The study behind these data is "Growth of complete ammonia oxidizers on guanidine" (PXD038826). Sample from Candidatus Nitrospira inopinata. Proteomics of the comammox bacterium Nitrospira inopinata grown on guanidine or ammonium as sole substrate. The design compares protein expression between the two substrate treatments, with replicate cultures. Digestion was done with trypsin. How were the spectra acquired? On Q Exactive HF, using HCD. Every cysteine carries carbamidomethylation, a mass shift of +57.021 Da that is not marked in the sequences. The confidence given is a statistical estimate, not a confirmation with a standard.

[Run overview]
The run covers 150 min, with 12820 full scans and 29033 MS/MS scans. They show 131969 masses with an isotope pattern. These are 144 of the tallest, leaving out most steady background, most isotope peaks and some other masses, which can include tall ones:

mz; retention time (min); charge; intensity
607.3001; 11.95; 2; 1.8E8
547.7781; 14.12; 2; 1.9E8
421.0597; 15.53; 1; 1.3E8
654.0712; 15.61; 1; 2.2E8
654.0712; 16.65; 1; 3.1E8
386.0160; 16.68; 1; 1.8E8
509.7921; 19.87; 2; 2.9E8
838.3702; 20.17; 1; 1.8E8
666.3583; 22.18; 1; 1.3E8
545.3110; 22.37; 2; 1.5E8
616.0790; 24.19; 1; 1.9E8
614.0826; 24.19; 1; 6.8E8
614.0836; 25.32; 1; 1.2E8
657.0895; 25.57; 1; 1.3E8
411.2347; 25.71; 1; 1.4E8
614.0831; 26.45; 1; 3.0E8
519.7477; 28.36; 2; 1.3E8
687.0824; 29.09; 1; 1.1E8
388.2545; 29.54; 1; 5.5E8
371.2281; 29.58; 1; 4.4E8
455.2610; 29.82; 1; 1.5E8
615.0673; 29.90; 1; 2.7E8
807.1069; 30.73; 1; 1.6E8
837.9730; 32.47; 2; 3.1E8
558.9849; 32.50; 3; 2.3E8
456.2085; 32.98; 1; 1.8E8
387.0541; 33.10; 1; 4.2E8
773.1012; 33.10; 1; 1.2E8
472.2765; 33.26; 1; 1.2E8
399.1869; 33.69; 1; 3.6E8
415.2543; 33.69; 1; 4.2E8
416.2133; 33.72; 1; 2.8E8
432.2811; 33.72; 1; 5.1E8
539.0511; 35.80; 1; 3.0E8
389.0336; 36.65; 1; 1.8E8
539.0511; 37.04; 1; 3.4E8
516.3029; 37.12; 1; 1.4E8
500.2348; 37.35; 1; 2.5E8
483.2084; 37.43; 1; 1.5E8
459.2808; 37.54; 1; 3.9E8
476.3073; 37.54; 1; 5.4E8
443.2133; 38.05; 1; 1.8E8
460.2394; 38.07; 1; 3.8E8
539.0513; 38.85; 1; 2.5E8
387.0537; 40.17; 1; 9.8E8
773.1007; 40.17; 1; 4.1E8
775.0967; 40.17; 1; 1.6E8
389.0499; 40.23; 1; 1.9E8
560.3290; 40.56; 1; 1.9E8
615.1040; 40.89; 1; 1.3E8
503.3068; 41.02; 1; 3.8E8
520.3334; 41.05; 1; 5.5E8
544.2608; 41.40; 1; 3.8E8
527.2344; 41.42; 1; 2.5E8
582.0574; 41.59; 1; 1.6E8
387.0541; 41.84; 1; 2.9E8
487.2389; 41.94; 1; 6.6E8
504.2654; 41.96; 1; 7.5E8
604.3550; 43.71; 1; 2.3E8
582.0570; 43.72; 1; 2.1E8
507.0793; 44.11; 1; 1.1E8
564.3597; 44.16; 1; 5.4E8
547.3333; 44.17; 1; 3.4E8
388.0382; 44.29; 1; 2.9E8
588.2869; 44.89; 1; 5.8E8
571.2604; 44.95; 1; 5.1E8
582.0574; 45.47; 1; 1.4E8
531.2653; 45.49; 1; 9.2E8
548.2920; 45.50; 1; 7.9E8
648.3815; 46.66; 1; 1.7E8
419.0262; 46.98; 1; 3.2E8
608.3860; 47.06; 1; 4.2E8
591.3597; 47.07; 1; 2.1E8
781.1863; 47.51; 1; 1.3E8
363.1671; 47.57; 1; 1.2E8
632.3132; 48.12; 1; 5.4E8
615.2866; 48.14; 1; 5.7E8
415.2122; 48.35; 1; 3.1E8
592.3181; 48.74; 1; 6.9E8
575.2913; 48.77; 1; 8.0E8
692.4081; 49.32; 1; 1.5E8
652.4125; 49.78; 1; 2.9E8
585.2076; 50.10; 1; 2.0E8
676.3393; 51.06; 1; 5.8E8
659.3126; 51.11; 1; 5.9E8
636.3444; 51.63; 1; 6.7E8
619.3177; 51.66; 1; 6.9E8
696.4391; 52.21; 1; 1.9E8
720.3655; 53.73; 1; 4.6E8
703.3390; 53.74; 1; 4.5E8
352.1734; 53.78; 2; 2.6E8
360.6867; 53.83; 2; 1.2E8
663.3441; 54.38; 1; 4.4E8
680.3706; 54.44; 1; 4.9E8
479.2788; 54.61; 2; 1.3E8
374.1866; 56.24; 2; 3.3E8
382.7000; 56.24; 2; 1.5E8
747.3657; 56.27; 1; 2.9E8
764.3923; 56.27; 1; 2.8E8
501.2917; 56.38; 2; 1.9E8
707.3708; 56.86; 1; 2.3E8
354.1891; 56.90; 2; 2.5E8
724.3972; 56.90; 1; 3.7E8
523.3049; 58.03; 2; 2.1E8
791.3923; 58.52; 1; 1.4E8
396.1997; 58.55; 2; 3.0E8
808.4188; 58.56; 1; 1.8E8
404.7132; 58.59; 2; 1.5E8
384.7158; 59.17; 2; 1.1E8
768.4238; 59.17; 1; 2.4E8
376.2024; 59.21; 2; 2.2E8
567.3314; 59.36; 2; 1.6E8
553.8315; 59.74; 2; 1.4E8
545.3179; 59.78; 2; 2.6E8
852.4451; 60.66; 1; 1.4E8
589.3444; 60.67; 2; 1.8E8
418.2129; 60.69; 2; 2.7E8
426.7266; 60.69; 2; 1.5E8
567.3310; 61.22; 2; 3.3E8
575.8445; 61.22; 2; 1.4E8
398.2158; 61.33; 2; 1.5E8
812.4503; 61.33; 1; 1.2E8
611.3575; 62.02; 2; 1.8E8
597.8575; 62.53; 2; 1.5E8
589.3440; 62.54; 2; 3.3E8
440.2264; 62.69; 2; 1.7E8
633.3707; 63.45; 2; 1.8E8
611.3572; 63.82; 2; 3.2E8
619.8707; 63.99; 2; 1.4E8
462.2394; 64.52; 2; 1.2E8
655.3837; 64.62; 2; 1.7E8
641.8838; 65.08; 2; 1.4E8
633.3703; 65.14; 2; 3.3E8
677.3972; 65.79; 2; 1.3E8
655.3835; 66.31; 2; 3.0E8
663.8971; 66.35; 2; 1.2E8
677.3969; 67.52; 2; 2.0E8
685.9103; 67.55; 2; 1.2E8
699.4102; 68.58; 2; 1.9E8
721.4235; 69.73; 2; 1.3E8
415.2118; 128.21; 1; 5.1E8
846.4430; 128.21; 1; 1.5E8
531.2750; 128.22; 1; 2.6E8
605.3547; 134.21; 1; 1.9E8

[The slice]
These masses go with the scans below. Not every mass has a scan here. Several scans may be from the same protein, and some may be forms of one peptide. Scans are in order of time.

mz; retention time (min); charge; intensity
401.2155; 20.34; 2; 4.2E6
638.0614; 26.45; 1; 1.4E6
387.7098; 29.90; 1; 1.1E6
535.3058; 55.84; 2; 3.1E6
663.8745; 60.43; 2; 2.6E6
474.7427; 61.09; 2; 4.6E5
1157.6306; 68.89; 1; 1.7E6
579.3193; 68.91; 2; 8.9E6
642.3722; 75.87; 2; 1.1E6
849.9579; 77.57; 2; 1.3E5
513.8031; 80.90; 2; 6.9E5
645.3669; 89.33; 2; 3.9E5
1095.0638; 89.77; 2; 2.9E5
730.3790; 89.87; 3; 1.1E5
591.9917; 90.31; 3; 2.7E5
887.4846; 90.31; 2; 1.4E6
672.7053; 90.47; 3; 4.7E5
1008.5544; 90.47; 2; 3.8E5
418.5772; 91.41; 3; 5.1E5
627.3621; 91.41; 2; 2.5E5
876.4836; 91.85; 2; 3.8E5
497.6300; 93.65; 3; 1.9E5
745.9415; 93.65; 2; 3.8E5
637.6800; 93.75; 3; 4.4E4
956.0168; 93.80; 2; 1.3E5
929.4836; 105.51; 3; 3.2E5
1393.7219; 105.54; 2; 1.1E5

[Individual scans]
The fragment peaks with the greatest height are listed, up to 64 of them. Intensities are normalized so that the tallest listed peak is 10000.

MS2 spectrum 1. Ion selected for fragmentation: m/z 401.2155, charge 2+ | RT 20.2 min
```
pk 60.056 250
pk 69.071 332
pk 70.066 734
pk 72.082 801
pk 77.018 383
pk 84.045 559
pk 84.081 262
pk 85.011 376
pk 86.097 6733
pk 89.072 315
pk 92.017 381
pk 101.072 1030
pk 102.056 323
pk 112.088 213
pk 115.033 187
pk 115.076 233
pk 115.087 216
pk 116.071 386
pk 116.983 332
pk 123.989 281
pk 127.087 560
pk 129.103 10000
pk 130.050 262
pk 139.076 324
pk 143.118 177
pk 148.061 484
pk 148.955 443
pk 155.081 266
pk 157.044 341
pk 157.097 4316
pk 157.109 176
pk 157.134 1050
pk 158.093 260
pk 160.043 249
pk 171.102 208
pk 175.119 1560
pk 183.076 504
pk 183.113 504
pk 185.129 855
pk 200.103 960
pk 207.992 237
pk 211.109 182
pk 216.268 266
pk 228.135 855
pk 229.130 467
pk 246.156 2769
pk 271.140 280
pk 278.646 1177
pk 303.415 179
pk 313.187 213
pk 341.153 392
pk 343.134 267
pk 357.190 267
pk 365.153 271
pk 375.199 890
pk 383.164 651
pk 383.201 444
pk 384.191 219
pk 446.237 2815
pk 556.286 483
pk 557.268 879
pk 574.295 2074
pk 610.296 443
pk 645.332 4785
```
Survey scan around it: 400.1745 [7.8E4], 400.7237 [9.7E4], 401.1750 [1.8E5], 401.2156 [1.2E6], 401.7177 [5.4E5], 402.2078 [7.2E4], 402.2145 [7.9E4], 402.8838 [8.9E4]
Hits:
#1 (carb)-IAQAEAR (0.85)
Protein: Toluene efflux pump periplasmic linker protein TtgA (ttgA, A0A0S4KRY5, Candidatus Nitrospira)
What each peak is:
84.045,imm. E-H2O
86.097,imm. L/I
101.072,imm. Q
102.056,imm. E
112.088,imm. R-NH3
129.103,a1
157.097,b1
157.109,y1-H2O
158.093,y1-NH3
175.119,y1
200.103,internal AQ
228.135,b2
229.130,y2-NH3
246.156,y2
271.140,internal AQA
278.646,y5-H2O 2+
357.190,y3-H2O
375.199,y3
446.237,y4
556.286,y5-H2O
557.268,y5-NH3
574.295,y5
645.332,y6

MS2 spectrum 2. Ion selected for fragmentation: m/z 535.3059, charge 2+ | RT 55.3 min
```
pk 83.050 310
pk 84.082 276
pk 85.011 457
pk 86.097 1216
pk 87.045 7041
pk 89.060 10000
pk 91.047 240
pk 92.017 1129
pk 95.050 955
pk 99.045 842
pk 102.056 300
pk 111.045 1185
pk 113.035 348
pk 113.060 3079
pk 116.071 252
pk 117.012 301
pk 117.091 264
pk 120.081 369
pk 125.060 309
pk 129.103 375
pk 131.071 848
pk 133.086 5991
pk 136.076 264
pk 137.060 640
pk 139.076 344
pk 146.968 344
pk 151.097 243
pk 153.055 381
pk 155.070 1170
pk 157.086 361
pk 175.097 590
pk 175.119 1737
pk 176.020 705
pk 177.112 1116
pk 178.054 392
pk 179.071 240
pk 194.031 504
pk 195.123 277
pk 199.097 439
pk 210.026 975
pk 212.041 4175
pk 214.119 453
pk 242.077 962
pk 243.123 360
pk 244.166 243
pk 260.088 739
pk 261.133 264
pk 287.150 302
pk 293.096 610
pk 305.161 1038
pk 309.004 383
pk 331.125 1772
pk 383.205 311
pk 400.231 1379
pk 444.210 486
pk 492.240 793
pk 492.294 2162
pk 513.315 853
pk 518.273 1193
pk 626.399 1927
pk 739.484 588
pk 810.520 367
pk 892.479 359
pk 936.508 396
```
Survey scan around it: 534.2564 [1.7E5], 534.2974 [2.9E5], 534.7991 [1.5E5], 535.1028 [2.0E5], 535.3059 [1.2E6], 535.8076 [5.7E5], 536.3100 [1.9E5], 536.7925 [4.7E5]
Hits:
#1 (carb)-SEAILIPQR (0.90)
Protein: Toluene efflux pump periplasmic linker protein TtgA (ttgA, A0A0S4KRY5, Candidatus Nitrospira)
What each peak is:
86.097,imm. L/I
102.056,imm. E
175.119,y1
242.077,b2-H2O
260.088,b2
331.125,b3
383.205,y3-NH3
400.231,y3
444.210,b4
513.315,y4
626.399,y5
739.484,y6
810.520,y7

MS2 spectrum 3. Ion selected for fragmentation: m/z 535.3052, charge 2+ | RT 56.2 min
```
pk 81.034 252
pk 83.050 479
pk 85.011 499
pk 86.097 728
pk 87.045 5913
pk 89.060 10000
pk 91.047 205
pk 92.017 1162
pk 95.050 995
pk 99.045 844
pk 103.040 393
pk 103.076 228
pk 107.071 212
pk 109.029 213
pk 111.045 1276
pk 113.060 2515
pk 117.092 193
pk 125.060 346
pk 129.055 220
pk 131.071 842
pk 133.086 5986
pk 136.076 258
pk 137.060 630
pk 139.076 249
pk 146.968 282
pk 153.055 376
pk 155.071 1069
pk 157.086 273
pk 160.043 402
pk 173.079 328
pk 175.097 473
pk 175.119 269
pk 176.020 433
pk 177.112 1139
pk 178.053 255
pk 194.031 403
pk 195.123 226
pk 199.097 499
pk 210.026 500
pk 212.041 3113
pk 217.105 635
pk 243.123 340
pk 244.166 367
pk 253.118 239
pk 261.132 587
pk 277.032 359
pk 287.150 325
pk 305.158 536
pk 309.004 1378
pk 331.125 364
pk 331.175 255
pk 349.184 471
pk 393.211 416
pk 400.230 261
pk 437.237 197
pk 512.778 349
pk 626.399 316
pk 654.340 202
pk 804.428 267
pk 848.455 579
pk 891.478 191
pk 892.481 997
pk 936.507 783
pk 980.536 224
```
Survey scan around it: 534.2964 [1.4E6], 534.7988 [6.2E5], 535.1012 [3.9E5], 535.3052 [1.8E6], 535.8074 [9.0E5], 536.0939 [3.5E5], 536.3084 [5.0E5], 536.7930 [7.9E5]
Hits: unidentified

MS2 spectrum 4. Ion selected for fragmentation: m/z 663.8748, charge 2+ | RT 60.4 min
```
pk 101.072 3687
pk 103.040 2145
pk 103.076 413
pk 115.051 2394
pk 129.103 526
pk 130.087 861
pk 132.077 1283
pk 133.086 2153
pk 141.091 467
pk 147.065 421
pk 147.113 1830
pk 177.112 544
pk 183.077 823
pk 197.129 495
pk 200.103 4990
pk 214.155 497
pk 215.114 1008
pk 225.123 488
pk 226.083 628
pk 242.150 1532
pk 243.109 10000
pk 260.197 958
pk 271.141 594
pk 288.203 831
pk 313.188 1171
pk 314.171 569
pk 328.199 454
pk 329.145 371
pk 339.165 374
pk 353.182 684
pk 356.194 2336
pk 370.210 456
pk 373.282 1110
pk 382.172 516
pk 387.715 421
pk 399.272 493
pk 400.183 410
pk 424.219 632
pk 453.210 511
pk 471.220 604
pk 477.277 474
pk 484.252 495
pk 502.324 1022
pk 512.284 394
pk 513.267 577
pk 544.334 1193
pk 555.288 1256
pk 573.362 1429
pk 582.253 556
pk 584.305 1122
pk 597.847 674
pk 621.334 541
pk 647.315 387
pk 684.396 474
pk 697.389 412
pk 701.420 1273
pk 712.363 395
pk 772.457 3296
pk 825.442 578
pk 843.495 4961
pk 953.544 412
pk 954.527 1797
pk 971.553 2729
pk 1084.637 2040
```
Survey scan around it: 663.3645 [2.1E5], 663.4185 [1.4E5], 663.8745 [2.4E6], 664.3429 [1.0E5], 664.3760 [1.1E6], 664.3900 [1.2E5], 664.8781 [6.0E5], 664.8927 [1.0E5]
Hits:
#1 (carb)-AQLQAAQAELIK (0.85)
Protein: Toluene efflux pump periplasmic linker protein TtgA (ttgA, A0A0S4KRY5, Candidatus Nitrospira)
What each peak is:
101.072,imm. Q
115.051,b1
129.103,y1-H2O
130.087,y1-NH3
147.113,y1
200.103,internal QA
214.155,internal QL-CO
215.114,a2
226.083,b2-NH3
242.150,internal QL
243.109,b2
260.197,y2
271.141,internal QAA
313.188,internal LQA
314.171,internal AEL
328.199,a3
329.145,internal QAE
339.165,b3-NH3
356.194,b3
370.210,internal QLQ
373.282,y3
400.183,internal AQAE
477.277,y9-H2O 2+
484.252,b4
502.324,y4
555.288,b5
573.362,y5
597.847,y11-H2O 2+
684.396,y6-NH3
701.420,y6
772.457,y7
843.495,y8
953.544,y9-H2O
954.527,y9-NH3
971.553,y9
1084.637,y10

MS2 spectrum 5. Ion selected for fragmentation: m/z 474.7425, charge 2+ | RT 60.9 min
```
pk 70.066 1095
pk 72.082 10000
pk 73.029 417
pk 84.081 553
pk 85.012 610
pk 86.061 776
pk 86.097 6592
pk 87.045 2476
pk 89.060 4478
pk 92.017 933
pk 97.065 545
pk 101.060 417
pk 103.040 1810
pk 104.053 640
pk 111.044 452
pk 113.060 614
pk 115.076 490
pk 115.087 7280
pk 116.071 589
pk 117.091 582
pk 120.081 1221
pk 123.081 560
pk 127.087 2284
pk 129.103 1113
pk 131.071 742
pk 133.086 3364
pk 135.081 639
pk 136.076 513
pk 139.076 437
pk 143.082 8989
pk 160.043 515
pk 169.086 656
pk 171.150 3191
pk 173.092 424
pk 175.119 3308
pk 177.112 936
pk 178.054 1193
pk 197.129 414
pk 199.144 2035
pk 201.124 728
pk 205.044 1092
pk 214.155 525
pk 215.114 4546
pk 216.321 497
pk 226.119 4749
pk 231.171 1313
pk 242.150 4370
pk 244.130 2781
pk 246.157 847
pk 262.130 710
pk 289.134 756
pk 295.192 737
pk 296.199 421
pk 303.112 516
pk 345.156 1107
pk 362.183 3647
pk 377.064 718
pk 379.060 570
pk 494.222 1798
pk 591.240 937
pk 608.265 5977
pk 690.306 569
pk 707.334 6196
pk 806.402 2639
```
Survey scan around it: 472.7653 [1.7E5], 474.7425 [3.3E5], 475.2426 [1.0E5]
Hits:
#1 (carb)-VVVNGMMR (0.90)
Protein: Toluene efflux pump periplasmic linker protein TtgA (ttgA, A0A0S4KRY5, Candidatus Nitrospira)
What each peak is:
72.082,imm. V
104.053,imm. M
115.087,a1
143.082,b1
171.150,internal VV-CO
175.119,y1
199.144,internal VV
214.155,a2
242.150,b2
289.134,y2-NH3
303.112,internal NGM
494.222,y4
591.240,y5-NH3
608.265,y5
690.306,y6-NH3
707.334,y6
806.402,y7

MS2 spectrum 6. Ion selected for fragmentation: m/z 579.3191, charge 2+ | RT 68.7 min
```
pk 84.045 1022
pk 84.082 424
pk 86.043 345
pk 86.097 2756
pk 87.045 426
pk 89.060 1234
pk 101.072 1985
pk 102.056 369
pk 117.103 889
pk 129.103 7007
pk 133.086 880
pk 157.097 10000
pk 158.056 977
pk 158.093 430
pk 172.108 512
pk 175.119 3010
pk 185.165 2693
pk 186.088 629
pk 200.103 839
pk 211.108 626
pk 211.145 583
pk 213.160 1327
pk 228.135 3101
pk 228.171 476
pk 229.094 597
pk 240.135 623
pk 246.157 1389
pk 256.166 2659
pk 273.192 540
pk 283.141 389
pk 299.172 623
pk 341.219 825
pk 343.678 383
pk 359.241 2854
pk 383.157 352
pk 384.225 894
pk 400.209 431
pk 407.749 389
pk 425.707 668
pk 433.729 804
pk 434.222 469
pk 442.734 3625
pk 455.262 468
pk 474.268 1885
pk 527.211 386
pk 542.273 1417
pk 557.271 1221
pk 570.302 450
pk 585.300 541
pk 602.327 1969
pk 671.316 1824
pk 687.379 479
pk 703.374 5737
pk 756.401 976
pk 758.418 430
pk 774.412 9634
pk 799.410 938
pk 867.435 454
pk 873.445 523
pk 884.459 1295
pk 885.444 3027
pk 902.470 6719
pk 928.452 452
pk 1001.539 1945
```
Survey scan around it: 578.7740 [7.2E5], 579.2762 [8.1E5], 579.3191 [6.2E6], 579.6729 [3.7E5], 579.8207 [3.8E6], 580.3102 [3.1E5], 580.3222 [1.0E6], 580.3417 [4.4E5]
Hits:
#1 (carb)-LVQATQDLAR (0.85)
Protein: Toluene efflux pump periplasmic linker protein TtgA (ttgA, A0A0S4KRY5, Candidatus Nitrospira)
What each peak is:
84.045,imm. Q-NH3
86.097,imm. L/I
101.072,imm. Q
129.103,a1
157.097,b1
158.093,y1-NH3
172.108,internal QA-CO
175.119,y1
200.103,internal QA
228.135,internal VQ
228.171,a2
246.157,y2
256.166,b2
299.172,internal VQA
343.678,y6-NH3 2+
359.241,y3
384.225,b3
442.734,y8-H2O 2+
455.262,b4
474.268,y4
585.300,y5-NH3
602.327,y5
703.374,y6
756.401,y7-H2O
774.412,y7
884.459,y8-H2O
885.444,y8-NH3
902.470,y8
1001.539,y9

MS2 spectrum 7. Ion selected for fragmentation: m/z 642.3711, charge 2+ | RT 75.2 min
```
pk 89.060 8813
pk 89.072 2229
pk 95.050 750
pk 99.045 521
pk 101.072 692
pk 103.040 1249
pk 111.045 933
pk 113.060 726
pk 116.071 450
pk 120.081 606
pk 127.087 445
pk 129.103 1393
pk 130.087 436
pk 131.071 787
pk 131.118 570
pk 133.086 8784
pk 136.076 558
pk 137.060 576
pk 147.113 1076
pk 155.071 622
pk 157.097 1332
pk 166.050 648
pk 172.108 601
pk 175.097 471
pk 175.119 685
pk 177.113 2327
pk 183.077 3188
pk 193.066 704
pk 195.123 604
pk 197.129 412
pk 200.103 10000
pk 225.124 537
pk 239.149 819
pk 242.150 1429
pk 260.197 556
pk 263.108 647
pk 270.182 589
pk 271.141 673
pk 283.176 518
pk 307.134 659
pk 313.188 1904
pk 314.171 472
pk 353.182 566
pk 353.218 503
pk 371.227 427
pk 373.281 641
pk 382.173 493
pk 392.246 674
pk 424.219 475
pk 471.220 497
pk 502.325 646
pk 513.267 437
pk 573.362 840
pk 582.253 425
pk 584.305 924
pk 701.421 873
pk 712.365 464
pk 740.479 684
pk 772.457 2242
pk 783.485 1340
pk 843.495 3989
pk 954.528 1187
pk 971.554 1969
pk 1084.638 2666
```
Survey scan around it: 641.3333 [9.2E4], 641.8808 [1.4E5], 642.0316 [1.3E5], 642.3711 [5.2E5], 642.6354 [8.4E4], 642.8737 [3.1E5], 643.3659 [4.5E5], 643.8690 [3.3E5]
Against scan 4, the neutral mass is about 43.01 Da lighter. Recurring here: scan 4's y3, y4, y5, y6, y7, y8, y9 and y10. Shifted by that mass: scan 4's b2 to 200.103, b3 to 313.188.
Hits:
#1 AQLQAAQAELIK (0.99)
Protein: Toluene efflux pump periplasmic linker protein TtgA (ttgA, A0A0S4KRY5, Candidatus Nitrospira)
What each peak is:
101.072,imm. Q
129.103,y1-H2O
130.087,y1-NH3
147.113,y1
172.108,a2
183.077,b2-NH3
200.103,b2
260.197,y2
271.141,internal QAA
313.188,b3
314.171,internal AEL
373.281,y3
424.219,b4-NH3
502.325,y4
573.362,y5
701.421,y6
772.457,y7
843.495,y8
954.528,y9-NH3
971.554,y9
1084.638,y10

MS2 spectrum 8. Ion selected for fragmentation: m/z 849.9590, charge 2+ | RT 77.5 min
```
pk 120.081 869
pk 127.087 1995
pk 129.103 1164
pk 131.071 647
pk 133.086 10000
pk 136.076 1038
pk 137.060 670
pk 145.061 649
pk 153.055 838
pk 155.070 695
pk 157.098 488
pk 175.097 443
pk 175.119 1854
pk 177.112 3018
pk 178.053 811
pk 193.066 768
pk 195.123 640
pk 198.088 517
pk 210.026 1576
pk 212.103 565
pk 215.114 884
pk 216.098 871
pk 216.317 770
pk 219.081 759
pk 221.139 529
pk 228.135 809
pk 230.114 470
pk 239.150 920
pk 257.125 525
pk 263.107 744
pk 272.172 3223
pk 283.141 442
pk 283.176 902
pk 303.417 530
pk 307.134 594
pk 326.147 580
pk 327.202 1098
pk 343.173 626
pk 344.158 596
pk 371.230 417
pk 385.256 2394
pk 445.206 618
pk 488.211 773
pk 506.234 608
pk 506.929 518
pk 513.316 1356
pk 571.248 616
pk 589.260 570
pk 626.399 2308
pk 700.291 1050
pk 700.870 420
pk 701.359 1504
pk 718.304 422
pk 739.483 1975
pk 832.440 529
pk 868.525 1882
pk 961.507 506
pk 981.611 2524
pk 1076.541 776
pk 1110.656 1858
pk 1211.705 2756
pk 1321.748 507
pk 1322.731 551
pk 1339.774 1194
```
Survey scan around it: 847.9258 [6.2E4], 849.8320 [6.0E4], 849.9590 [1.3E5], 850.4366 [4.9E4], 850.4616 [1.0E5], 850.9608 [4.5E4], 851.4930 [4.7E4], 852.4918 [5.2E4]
Hits:
#1 (carb)-TSQQTELEILQLPR (0.85)
Protein: Putative Outer membrane lipoprotein Slp (Modular protein) (NITINOP_2632, A0A0S4KYZ2, Candidatus Nitrospira)
What each peak is:
145.061,b1
175.119,y1
272.172,y2
326.147,internal SQQ-H2O
344.158,internal SQQ
385.256,y3
445.206,internal SQQT
488.211,b4
513.316,y4
571.248,b5-H2O
589.260,b5
626.399,y5
700.291,b6-H2O
718.304,b6
739.483,y6
868.525,y7
981.611,y8
1110.656,y9
1211.705,y10
1321.748,y11-H2O
1322.731,y11-NH3

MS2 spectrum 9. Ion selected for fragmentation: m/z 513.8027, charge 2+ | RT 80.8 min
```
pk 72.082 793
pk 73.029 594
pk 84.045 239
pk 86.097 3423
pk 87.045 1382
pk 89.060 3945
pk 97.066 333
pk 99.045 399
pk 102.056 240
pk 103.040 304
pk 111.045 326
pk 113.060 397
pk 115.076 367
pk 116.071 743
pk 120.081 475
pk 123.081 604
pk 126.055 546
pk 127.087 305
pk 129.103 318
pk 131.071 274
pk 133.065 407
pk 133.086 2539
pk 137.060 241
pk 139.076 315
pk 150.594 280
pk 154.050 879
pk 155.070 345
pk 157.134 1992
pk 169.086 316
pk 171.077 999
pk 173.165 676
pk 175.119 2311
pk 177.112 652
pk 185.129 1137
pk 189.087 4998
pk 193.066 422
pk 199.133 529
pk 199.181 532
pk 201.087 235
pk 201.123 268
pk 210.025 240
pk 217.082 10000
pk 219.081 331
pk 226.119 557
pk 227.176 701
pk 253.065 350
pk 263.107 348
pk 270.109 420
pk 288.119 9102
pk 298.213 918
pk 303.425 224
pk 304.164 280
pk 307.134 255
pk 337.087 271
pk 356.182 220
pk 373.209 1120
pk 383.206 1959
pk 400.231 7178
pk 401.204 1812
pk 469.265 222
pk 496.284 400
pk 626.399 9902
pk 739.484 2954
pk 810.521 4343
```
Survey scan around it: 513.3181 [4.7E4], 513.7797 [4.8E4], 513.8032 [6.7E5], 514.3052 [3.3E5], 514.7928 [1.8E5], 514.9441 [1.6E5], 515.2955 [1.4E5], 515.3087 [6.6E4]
Against scan 2, this peptide measures about 43.01 Da lighter. Shared peaks include scan 2's y1, y3, y5, y6 and y7. Moved by the same mass: scan 2's b2 to 217.082, b3 to 288.119, b4 to 401.204.
Hits:
#1 SEAILIPQR (0.95)
Protein: Toluene efflux pump periplasmic linker protein TtgA (ttgA, A0A0S4KRY5, Candidatus Nitrospira)
What each peak is:
84.045,imm. E-H2O
86.097,imm. L/I
102.056,imm. E
157.134,internal AI-CO
175.119,y1
185.129,internal AI
189.087,a2
199.181,internal IL-CO
201.087,internal EA
217.082,b2
226.119,internal PQ
227.176,internal IL
270.109,b3-H2O
288.119,b3
298.213,internal AIL
373.209,a4
383.206,y3-NH3
400.231,y3
401.204,b4
626.399,y5
739.484,y6
810.521,y7

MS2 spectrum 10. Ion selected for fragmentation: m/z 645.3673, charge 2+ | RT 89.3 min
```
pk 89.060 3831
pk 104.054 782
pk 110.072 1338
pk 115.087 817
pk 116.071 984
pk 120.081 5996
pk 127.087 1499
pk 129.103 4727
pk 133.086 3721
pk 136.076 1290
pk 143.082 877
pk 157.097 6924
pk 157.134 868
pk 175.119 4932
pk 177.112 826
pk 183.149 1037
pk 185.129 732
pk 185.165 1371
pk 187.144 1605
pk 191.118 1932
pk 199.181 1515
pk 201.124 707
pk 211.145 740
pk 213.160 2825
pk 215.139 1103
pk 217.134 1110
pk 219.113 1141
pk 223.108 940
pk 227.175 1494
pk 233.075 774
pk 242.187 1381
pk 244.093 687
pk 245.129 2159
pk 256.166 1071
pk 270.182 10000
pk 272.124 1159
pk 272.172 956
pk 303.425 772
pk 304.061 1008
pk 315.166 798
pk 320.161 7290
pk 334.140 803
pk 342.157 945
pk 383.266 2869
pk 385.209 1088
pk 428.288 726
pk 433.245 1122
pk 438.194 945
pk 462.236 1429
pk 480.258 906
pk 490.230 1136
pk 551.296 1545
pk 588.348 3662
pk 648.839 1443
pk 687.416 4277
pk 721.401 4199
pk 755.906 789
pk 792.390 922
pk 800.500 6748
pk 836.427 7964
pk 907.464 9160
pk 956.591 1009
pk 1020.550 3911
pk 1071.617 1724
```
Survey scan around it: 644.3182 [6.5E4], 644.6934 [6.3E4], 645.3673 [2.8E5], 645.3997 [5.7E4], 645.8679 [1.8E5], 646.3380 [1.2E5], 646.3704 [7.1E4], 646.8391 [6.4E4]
Hits:
#1 FADGVIVGSAVVR (0.99)
Protein: Tryptophan synthase alpha chain (trpA, A0A0S4KV66, Candidatus Nitrospira)
What each peak is:
120.081,imm. F
175.119,y1
191.118,a2
219.113,b2
244.093,internal ADG
270.182,internal GVI
272.124,internal DGV
315.166,internal VGSA
334.140,b3
385.209,internal DGVI
462.236,a5
490.230,b5
588.348,y6
687.416,y7
800.500,y8
956.591,y10
1071.617,y11

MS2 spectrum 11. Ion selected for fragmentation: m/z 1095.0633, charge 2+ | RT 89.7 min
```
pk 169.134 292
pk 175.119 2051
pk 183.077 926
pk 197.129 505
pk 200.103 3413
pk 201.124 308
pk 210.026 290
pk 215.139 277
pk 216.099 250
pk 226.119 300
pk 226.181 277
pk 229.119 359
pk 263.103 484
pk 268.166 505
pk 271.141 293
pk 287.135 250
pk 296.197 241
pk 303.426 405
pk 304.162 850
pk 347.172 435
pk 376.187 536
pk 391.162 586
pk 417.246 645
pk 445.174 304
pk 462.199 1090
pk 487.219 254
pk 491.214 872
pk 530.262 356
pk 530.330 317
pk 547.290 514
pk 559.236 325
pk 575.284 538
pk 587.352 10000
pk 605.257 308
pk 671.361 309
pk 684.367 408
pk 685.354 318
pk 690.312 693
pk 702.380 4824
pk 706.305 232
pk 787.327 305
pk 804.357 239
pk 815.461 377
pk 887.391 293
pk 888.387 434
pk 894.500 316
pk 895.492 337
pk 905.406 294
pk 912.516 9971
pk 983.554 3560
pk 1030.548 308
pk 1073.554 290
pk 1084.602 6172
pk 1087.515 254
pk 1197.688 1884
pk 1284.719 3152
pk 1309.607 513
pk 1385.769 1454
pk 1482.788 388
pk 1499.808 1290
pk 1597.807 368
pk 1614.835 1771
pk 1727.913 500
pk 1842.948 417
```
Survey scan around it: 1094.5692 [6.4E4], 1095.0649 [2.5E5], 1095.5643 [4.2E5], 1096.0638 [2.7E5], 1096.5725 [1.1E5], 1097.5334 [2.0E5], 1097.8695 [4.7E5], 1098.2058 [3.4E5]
Hits:
#1 AQFDLDNTSITAPIN(deam)GLIER (0.99)
Protein: Toluene efflux pump periplasmic linker protein TtgA (ttgA, A0A0S4KRY5, Candidatus Nitrospira)
What each peak is:
175.119,y1
183.077,b2-NH3
197.129,internal IT-H2O
200.103,b2
201.124,internal SI
215.139,internal IT
216.099,internal NT
229.119,internal DL
263.103,internal FD
287.135,y2-NH3
304.162,y2
347.172,b3
376.187,internal FDL
391.162,internal QFD
417.246,y3
445.174,b4-NH3
462.199,b4
491.214,internal FDLD
530.330,y4
547.290,a5
575.284,b5
587.352,y5
684.367,y6-H2O
685.354,y6-NH3
690.312,b6
702.380,y6
787.327,b7-NH3
804.357,b7
815.461,y7
887.391,b8-H2O
894.500,y8-H2O
895.492,y8-NH3
905.406,b8
912.516,y8
983.554,y9
1084.602,y10
1087.515,b10-H2O
1197.688,y11
1284.719,y12
1385.769,y13
1482.788,y14-NH3
1499.808,y14
1597.807,y15-NH3
1614.835,y15
1727.913,y16
1842.948,y17

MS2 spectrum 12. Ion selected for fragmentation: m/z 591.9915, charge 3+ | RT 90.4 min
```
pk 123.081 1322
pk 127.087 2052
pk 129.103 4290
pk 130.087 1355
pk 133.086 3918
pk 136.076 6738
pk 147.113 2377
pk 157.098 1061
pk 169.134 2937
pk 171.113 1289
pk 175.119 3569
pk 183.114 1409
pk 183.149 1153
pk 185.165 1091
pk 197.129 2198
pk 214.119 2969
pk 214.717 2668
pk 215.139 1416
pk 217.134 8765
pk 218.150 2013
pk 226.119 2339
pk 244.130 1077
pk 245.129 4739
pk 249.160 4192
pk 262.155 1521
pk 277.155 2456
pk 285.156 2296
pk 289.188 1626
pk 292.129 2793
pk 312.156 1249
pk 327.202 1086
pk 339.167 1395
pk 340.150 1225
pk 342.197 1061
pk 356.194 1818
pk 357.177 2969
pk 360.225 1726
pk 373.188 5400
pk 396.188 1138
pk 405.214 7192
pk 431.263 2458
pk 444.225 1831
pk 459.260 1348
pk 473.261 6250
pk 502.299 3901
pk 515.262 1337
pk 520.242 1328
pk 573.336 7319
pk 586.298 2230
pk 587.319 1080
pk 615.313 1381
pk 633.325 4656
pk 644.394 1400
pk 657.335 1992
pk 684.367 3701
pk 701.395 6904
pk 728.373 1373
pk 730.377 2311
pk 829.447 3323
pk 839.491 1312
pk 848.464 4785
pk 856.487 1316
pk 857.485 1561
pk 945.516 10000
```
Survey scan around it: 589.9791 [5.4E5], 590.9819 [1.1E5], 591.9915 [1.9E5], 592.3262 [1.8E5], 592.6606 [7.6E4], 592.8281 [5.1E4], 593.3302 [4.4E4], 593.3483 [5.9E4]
Hits:
#1 LYQIDPVPFQAAAAAAK (0.99)
Protein: Toluene efflux pump periplasmic linker protein TtgA (ttgA, A0A0S4KRY5, Candidatus Nitrospira)
What each peak is:
129.103,y1-H2O
130.087,y1-NH3
136.076,imm. Y
147.113,y1
169.134,internal PV-CO
197.129,internal PV
214.119,internal AAA
217.134,internal PF-CO
218.150,y2
245.129,internal PF
249.160,a2
277.155,b2
285.156,internal AAAA
289.188,y3
292.129,internal YQ
312.156,internal DPV
357.177,internal QID
360.225,y4
373.188,internal PFQ
405.214,b3
431.263,y5
444.225,internal PFQA
473.261,y10 2+
502.299,y6
515.262,internal PFQAA
520.242,internal YQID
573.336,y7
586.298,internal PFQAAA
615.313,b5-H2O
633.325,b5
684.367,y8-NH3
701.395,y8
730.377,b6
829.447,b7
848.464,y9
945.516,y10

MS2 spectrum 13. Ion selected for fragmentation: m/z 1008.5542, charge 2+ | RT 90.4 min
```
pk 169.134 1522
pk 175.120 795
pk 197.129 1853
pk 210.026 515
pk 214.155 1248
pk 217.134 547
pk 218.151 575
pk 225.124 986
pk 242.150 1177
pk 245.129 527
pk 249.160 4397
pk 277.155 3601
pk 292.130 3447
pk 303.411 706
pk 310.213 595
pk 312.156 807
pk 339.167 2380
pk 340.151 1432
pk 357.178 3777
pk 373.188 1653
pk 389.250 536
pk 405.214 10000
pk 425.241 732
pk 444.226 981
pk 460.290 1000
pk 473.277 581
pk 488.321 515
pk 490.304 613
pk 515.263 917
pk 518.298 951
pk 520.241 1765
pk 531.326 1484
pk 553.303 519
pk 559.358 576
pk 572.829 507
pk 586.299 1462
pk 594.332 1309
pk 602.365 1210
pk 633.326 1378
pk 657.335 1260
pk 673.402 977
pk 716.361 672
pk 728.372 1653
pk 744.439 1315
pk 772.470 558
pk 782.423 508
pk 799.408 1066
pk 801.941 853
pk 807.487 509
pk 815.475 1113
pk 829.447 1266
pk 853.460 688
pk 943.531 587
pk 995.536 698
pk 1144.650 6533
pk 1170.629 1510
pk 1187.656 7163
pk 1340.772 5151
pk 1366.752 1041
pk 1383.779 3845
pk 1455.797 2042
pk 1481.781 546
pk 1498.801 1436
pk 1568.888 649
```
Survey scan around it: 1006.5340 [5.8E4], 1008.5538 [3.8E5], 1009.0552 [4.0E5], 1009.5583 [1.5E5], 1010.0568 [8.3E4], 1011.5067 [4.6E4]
Compared with scan 12, the neutral mass is about 242.14 Da heavier. The peaks in common include scan 12's b2, b3, b5, b7 and y2. Shifted by that mass: that scan's y1 to 389.250 (y3 here), y3 to 531.326 (y5 here), y4 to 602.365 (y6 here), y5 to 673.402 (y7 here), y6 to 744.439 (y8 here).
Hits:
#1 LYQIDPVPFQAAAAAAK(carb)AK (0.90)
Protein: Toluene efflux pump periplasmic linker protein TtgA (ttgA, A0A0S4KRY5, Candidatus Nitrospira)
What each peak is:
169.134,internal PV-CO
197.129,internal PV
214.155,internal QI-CO
217.134,internal PF-CO
218.151,y2
242.150,internal QI
245.129,internal PF
249.160,a2
277.155,b2
292.130,internal YQ
312.156,internal DPV
357.178,internal QID
373.188,internal PFQ
389.250,y3
405.214,b3
425.241,internal IDPV
444.226,internal PFQA
460.290,y4
490.304,a4
515.263,internal PFQAA
518.298,b4
520.241,internal YQID
531.326,y5
586.299,internal PFQAAA
594.332,y12 2+
602.365,y6
633.326,b5
673.402,y7
744.439,y8
815.475,y9
829.447,b7
943.531,y10
1170.629,y12-NH3
1187.656,y12
1366.752,y14-NH3
1383.779,y14
1481.781,y15-NH3
1498.801,y15

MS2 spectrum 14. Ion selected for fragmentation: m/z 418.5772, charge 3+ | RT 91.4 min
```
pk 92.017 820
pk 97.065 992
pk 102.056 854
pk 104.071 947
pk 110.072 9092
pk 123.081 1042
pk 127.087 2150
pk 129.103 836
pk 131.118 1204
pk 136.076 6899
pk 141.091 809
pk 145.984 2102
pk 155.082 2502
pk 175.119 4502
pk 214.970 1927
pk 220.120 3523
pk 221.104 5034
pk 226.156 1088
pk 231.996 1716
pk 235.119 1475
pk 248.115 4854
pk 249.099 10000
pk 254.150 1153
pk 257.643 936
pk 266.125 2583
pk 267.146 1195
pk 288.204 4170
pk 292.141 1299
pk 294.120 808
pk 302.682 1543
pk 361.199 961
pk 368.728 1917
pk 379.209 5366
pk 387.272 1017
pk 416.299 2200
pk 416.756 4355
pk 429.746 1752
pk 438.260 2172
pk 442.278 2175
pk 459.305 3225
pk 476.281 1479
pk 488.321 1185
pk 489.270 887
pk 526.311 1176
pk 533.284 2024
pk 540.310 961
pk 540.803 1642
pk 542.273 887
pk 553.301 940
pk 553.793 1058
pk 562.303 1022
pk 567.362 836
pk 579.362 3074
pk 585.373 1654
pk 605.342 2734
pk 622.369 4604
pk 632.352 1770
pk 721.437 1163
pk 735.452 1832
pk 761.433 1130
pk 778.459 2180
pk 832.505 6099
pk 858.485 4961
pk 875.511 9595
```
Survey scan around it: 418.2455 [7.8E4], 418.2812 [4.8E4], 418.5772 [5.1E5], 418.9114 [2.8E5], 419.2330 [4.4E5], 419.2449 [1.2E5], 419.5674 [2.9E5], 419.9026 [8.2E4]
Hits:
#1 IQHPGVYK(carb)LR (0.90)
Protein: Toluene efflux pump periplasmic linker protein TtgA (ttgA, A0A0S4KRY5, Candidatus Nitrospira)
What each peak is:
110.072,imm. H
127.087,internal PG-CO
136.076,imm. Y
155.082,internal PG
175.119,y1
235.119,internal HP
254.150,internal PGV
266.125,internal QH
267.146,b5 2+
288.204,y2
292.141,internal HPG
361.199,b3-H2O
379.209,b3
429.746,y7-NH3 2+
438.260,y7 2+
442.278,y3-NH3
459.305,y3
533.284,b5
540.310,b9 2+
562.303,y9-NH3 2+
605.342,y4-NH3
622.369,y4
632.352,b6
721.437,y5
761.433,y6-NH3
778.459,y6
858.485,y7-NH3
875.511,y7

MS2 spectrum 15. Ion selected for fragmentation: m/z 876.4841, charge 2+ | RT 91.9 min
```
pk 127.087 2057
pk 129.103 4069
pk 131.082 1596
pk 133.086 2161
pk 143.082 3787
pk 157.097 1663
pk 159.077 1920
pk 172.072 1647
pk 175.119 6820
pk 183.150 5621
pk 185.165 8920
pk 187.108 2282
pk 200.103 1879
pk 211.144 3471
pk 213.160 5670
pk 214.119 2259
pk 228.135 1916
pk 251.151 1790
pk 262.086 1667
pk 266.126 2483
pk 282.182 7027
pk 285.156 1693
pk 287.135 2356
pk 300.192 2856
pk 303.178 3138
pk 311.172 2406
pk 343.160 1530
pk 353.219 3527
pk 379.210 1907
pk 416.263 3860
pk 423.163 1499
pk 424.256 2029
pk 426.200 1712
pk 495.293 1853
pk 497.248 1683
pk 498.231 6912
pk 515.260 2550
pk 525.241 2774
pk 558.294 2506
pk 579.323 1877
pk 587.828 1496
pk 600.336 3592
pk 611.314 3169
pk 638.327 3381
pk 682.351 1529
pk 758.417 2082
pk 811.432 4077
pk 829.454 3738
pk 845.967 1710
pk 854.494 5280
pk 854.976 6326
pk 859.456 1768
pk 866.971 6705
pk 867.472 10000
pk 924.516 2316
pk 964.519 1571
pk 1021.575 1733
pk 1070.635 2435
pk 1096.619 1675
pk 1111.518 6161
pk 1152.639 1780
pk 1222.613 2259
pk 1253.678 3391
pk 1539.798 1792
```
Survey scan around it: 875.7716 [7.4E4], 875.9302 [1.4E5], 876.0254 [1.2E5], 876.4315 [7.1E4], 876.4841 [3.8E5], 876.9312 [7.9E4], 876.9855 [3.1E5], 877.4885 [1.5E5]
Hits:
#1 LVSAQTDLLTVIHQVD (0.99)
Protein: Toluene efflux pump periplasmic linker protein TtgA (ttgA, A0A0S4KRY5, Candidatus Nitrospira)
What each peak is:
185.165,a2
213.160,b2
282.182,b3-H2O
287.135,internal SAQ
300.192,b3
343.160,y3-H2O
353.219,b4-H2O
379.210,internal IHQ
498.231,y4
600.336,b6
611.314,y5
811.432,y7
867.472,precursor-H2O 2+
924.516,y8
1253.678,y11
1539.798,y14

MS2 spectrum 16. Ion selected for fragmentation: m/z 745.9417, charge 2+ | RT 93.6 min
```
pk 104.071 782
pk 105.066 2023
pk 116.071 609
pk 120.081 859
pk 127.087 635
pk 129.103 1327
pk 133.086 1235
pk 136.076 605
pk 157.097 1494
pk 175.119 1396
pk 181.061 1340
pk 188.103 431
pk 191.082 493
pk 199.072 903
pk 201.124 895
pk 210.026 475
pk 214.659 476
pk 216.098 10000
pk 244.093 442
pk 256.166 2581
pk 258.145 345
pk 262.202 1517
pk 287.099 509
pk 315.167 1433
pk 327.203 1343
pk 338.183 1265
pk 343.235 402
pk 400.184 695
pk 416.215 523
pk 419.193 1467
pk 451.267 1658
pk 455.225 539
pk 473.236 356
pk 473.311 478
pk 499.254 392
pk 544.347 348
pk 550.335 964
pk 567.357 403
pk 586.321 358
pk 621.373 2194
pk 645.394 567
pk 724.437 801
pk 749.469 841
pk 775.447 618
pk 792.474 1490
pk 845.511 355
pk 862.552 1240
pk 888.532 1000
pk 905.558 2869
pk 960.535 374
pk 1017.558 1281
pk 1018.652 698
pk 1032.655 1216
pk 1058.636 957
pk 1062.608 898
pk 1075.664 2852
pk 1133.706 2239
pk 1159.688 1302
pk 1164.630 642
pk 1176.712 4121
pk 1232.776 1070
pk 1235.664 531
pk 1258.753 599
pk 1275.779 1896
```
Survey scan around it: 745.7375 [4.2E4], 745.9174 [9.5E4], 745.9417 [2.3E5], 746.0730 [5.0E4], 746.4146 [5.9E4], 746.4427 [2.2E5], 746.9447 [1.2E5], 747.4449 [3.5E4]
Hits:
#1 SQVTGILK(carb)AVLYR (0.90)
Protein: Toluene efflux pump periplasmic linker protein TtgA (ttgA, A0A0S4KRY5, Candidatus Nitrospira)
What each peak is:
136.076,imm. Y
175.119,y1
188.103,a2
199.072,b2-NH3
201.124,internal VT
216.098,b2
258.145,internal VTG
315.167,b3
338.183,y2
416.215,b4
451.267,y3
455.225,b5-H2O
473.236,b5
550.335,y4
586.321,b6
621.373,y5
775.447,y6-NH3
792.474,y6
888.532,y7-NH3
905.558,y7
1018.652,y8
1058.636,y9-NH3
1075.664,y9
1159.688,y10-NH3
1176.712,y10
1258.753,y11-NH3
1275.779,y11

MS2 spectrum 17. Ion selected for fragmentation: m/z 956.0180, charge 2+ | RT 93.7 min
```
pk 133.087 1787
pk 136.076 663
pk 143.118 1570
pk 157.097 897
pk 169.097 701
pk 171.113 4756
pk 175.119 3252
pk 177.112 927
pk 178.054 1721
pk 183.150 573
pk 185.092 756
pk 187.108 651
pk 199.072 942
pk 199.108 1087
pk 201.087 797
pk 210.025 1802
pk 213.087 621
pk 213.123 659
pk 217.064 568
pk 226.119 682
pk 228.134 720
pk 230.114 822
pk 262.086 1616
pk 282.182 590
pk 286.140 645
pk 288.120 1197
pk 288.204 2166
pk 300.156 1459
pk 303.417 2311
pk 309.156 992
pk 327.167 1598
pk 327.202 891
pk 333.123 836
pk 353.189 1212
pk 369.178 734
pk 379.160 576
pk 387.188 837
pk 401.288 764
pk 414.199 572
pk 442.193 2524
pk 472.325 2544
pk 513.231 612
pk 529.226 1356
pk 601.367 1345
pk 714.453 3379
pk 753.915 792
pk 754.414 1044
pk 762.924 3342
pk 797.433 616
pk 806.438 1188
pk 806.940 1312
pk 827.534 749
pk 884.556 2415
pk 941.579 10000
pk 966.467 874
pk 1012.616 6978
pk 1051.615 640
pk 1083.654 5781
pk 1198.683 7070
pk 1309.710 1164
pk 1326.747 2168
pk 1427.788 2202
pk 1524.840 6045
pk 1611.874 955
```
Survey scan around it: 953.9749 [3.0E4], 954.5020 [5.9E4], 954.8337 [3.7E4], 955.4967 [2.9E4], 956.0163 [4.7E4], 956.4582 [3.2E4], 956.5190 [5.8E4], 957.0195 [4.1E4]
Hits:
#1 VAESPTQDAAGGILEAILR (0.99)
Protein: Histidine biosynthesis bifunctional protein HisIE (hisI, A0A0S4KKY1, Candidatus Nitrospira)
What each peak is:
143.118,a2
157.097,internal SP-CO
171.113,b2
175.119,y1
185.092,internal SP
199.108,internal PT
201.087,internal AE
228.134,internal GGI
230.114,internal TQ
286.140,internal SPT
288.120,internal AES
288.204,y2
300.156,b3
309.156,internal PTQ-H2O
327.167,internal PTQ
369.178,b4-H2O
387.188,b4
401.288,y3
414.199,internal SPTQ
442.193,internal PTQD
472.325,y4
513.231,internal PTQDA
601.367,y5
714.453,y6
753.915,y15-H2O 2+
754.414,y15-NH3 2+
762.924,y15 2+
797.433,y16-H2O 2+
806.438,y16 2+
806.940,y16 2+ 13C
827.534,y7
884.556,y8
941.579,y9
1012.616,y10
1083.654,y11
1198.683,y12
1309.710,y13-NH3
1326.747,y13
1427.788,y14
1524.840,y15
1611.874,y16

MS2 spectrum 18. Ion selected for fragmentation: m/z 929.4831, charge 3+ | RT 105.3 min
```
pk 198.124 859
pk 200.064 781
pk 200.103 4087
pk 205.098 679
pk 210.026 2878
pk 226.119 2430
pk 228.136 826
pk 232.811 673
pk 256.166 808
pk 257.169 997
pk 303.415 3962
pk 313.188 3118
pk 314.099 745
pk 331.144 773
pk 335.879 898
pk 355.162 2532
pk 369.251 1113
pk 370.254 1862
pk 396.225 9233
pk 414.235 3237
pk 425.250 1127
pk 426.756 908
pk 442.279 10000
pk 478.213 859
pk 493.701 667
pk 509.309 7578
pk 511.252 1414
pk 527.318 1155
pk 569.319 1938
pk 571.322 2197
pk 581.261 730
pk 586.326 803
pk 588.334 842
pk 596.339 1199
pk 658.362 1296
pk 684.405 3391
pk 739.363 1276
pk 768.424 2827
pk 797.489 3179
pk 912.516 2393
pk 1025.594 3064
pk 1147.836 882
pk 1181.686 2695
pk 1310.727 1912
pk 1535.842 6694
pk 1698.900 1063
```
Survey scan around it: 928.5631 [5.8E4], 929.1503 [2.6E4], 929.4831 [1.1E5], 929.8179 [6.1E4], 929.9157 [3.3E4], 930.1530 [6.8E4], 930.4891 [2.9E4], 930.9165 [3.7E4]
Hits:
#1 (carb)-GVLTLMDDTVYPQEGVLDLLEPGLR (0.90)
Protein: Toluene efflux pump periplasmic linker protein TtgA (ttgA, A0A0S4KRY5, Candidatus Nitrospira)
What each peak is:
198.124,internal PQ-CO
200.103,b2
226.119,internal PQ
313.188,b3
355.162,internal PQE
396.225,b4-H2O
414.235,b4
425.250,y4-NH3
442.279,y4
509.309,b5-H2O
511.252,internal PQEGV
527.318,b5
571.322,y5
658.362,b6
684.405,y6
768.424,y14 2+
797.489,y7
912.516,y8
1025.594,y9
1181.686,y11
1310.727,y12
1535.842,y14
1698.900,y15

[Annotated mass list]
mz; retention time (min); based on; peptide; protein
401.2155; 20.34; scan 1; (carb)-IAQAEAR; ttgA
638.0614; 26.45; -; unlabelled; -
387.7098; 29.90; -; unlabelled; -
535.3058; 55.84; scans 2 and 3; (carb)-SEAILIPQR; ttgA
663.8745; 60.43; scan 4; (carb)-AQLQAAQAELIK; ttgA
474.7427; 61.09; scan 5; (carb)-VVVNGMMR; ttgA
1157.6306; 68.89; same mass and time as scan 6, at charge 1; (carb)-LVQATQDLAR; ttgA
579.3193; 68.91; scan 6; (carb)-LVQATQDLAR; ttgA
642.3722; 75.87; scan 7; AQLQAAQAELIK; ttgA
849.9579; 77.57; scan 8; (carb)-TSQQTELEILQLPR; Putative Outer membrane lipoprotein Slp (Modular protein) (A0A0S4KYZ2)
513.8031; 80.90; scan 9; SEAILIPQR; ttgA
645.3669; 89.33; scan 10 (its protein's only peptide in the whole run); FADGVIVGSAVVR; trpA (rests on one peptide)
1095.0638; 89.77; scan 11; AQFDLDNTSITAPIN(deam)GLIER; ttgA
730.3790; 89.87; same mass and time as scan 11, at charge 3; AQFDLDNTSITAPIN(deam)GLIER; ttgA
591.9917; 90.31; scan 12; LYQIDPVPFQAAAAAAK; ttgA
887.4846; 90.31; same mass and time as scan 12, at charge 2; LYQIDPVPFQAAAAAAK; ttgA
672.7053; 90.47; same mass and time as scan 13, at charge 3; LYQIDPVPFQAAAAAAK(carb)AK; ttgA
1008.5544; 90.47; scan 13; LYQIDPVPFQAAAAAAK(carb)AK; ttgA
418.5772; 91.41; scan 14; IQHPGVYK(carb)LR; ttgA
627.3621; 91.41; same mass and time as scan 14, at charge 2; IQHPGVYK(carb)LR; ttgA
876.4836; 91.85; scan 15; LVSAQTDLLTVIHQVD; ttgA
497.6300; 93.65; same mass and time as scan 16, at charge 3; SQVTGILK(carb)AVLYR; ttgA
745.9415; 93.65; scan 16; SQVTGILK(carb)AVLYR; ttgA
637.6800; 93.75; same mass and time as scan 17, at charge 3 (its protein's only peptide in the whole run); VAESPTQDAAGGILEAILR; hisI (rests on one peptide)
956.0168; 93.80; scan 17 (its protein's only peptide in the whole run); VAESPTQDAAGGILEAILR; hisI (rests on one peptide)
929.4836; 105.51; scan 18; (carb)-GVLTLMDDTVYPQEGVLDLLEPGLR; ttgA
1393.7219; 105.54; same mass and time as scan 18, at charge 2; (carb)-GVLTLMDDTVYPQEGVLDLLEPGLR; ttgA

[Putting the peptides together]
- Scans 1, 2, 4, 5, 6, 7, 9, 11, 12, 13, 14, 15, 16 and 18: 12 peptides of Toluene efflux pump periplasmic linker protein TtgA (ttgA, A0A0S4KRY5, Candidatus Nitrospira). These scans cover residues 68-80, 91-126, 153-184, 192-207, 232-266, 301-309 and 356-363 of its 401 residues.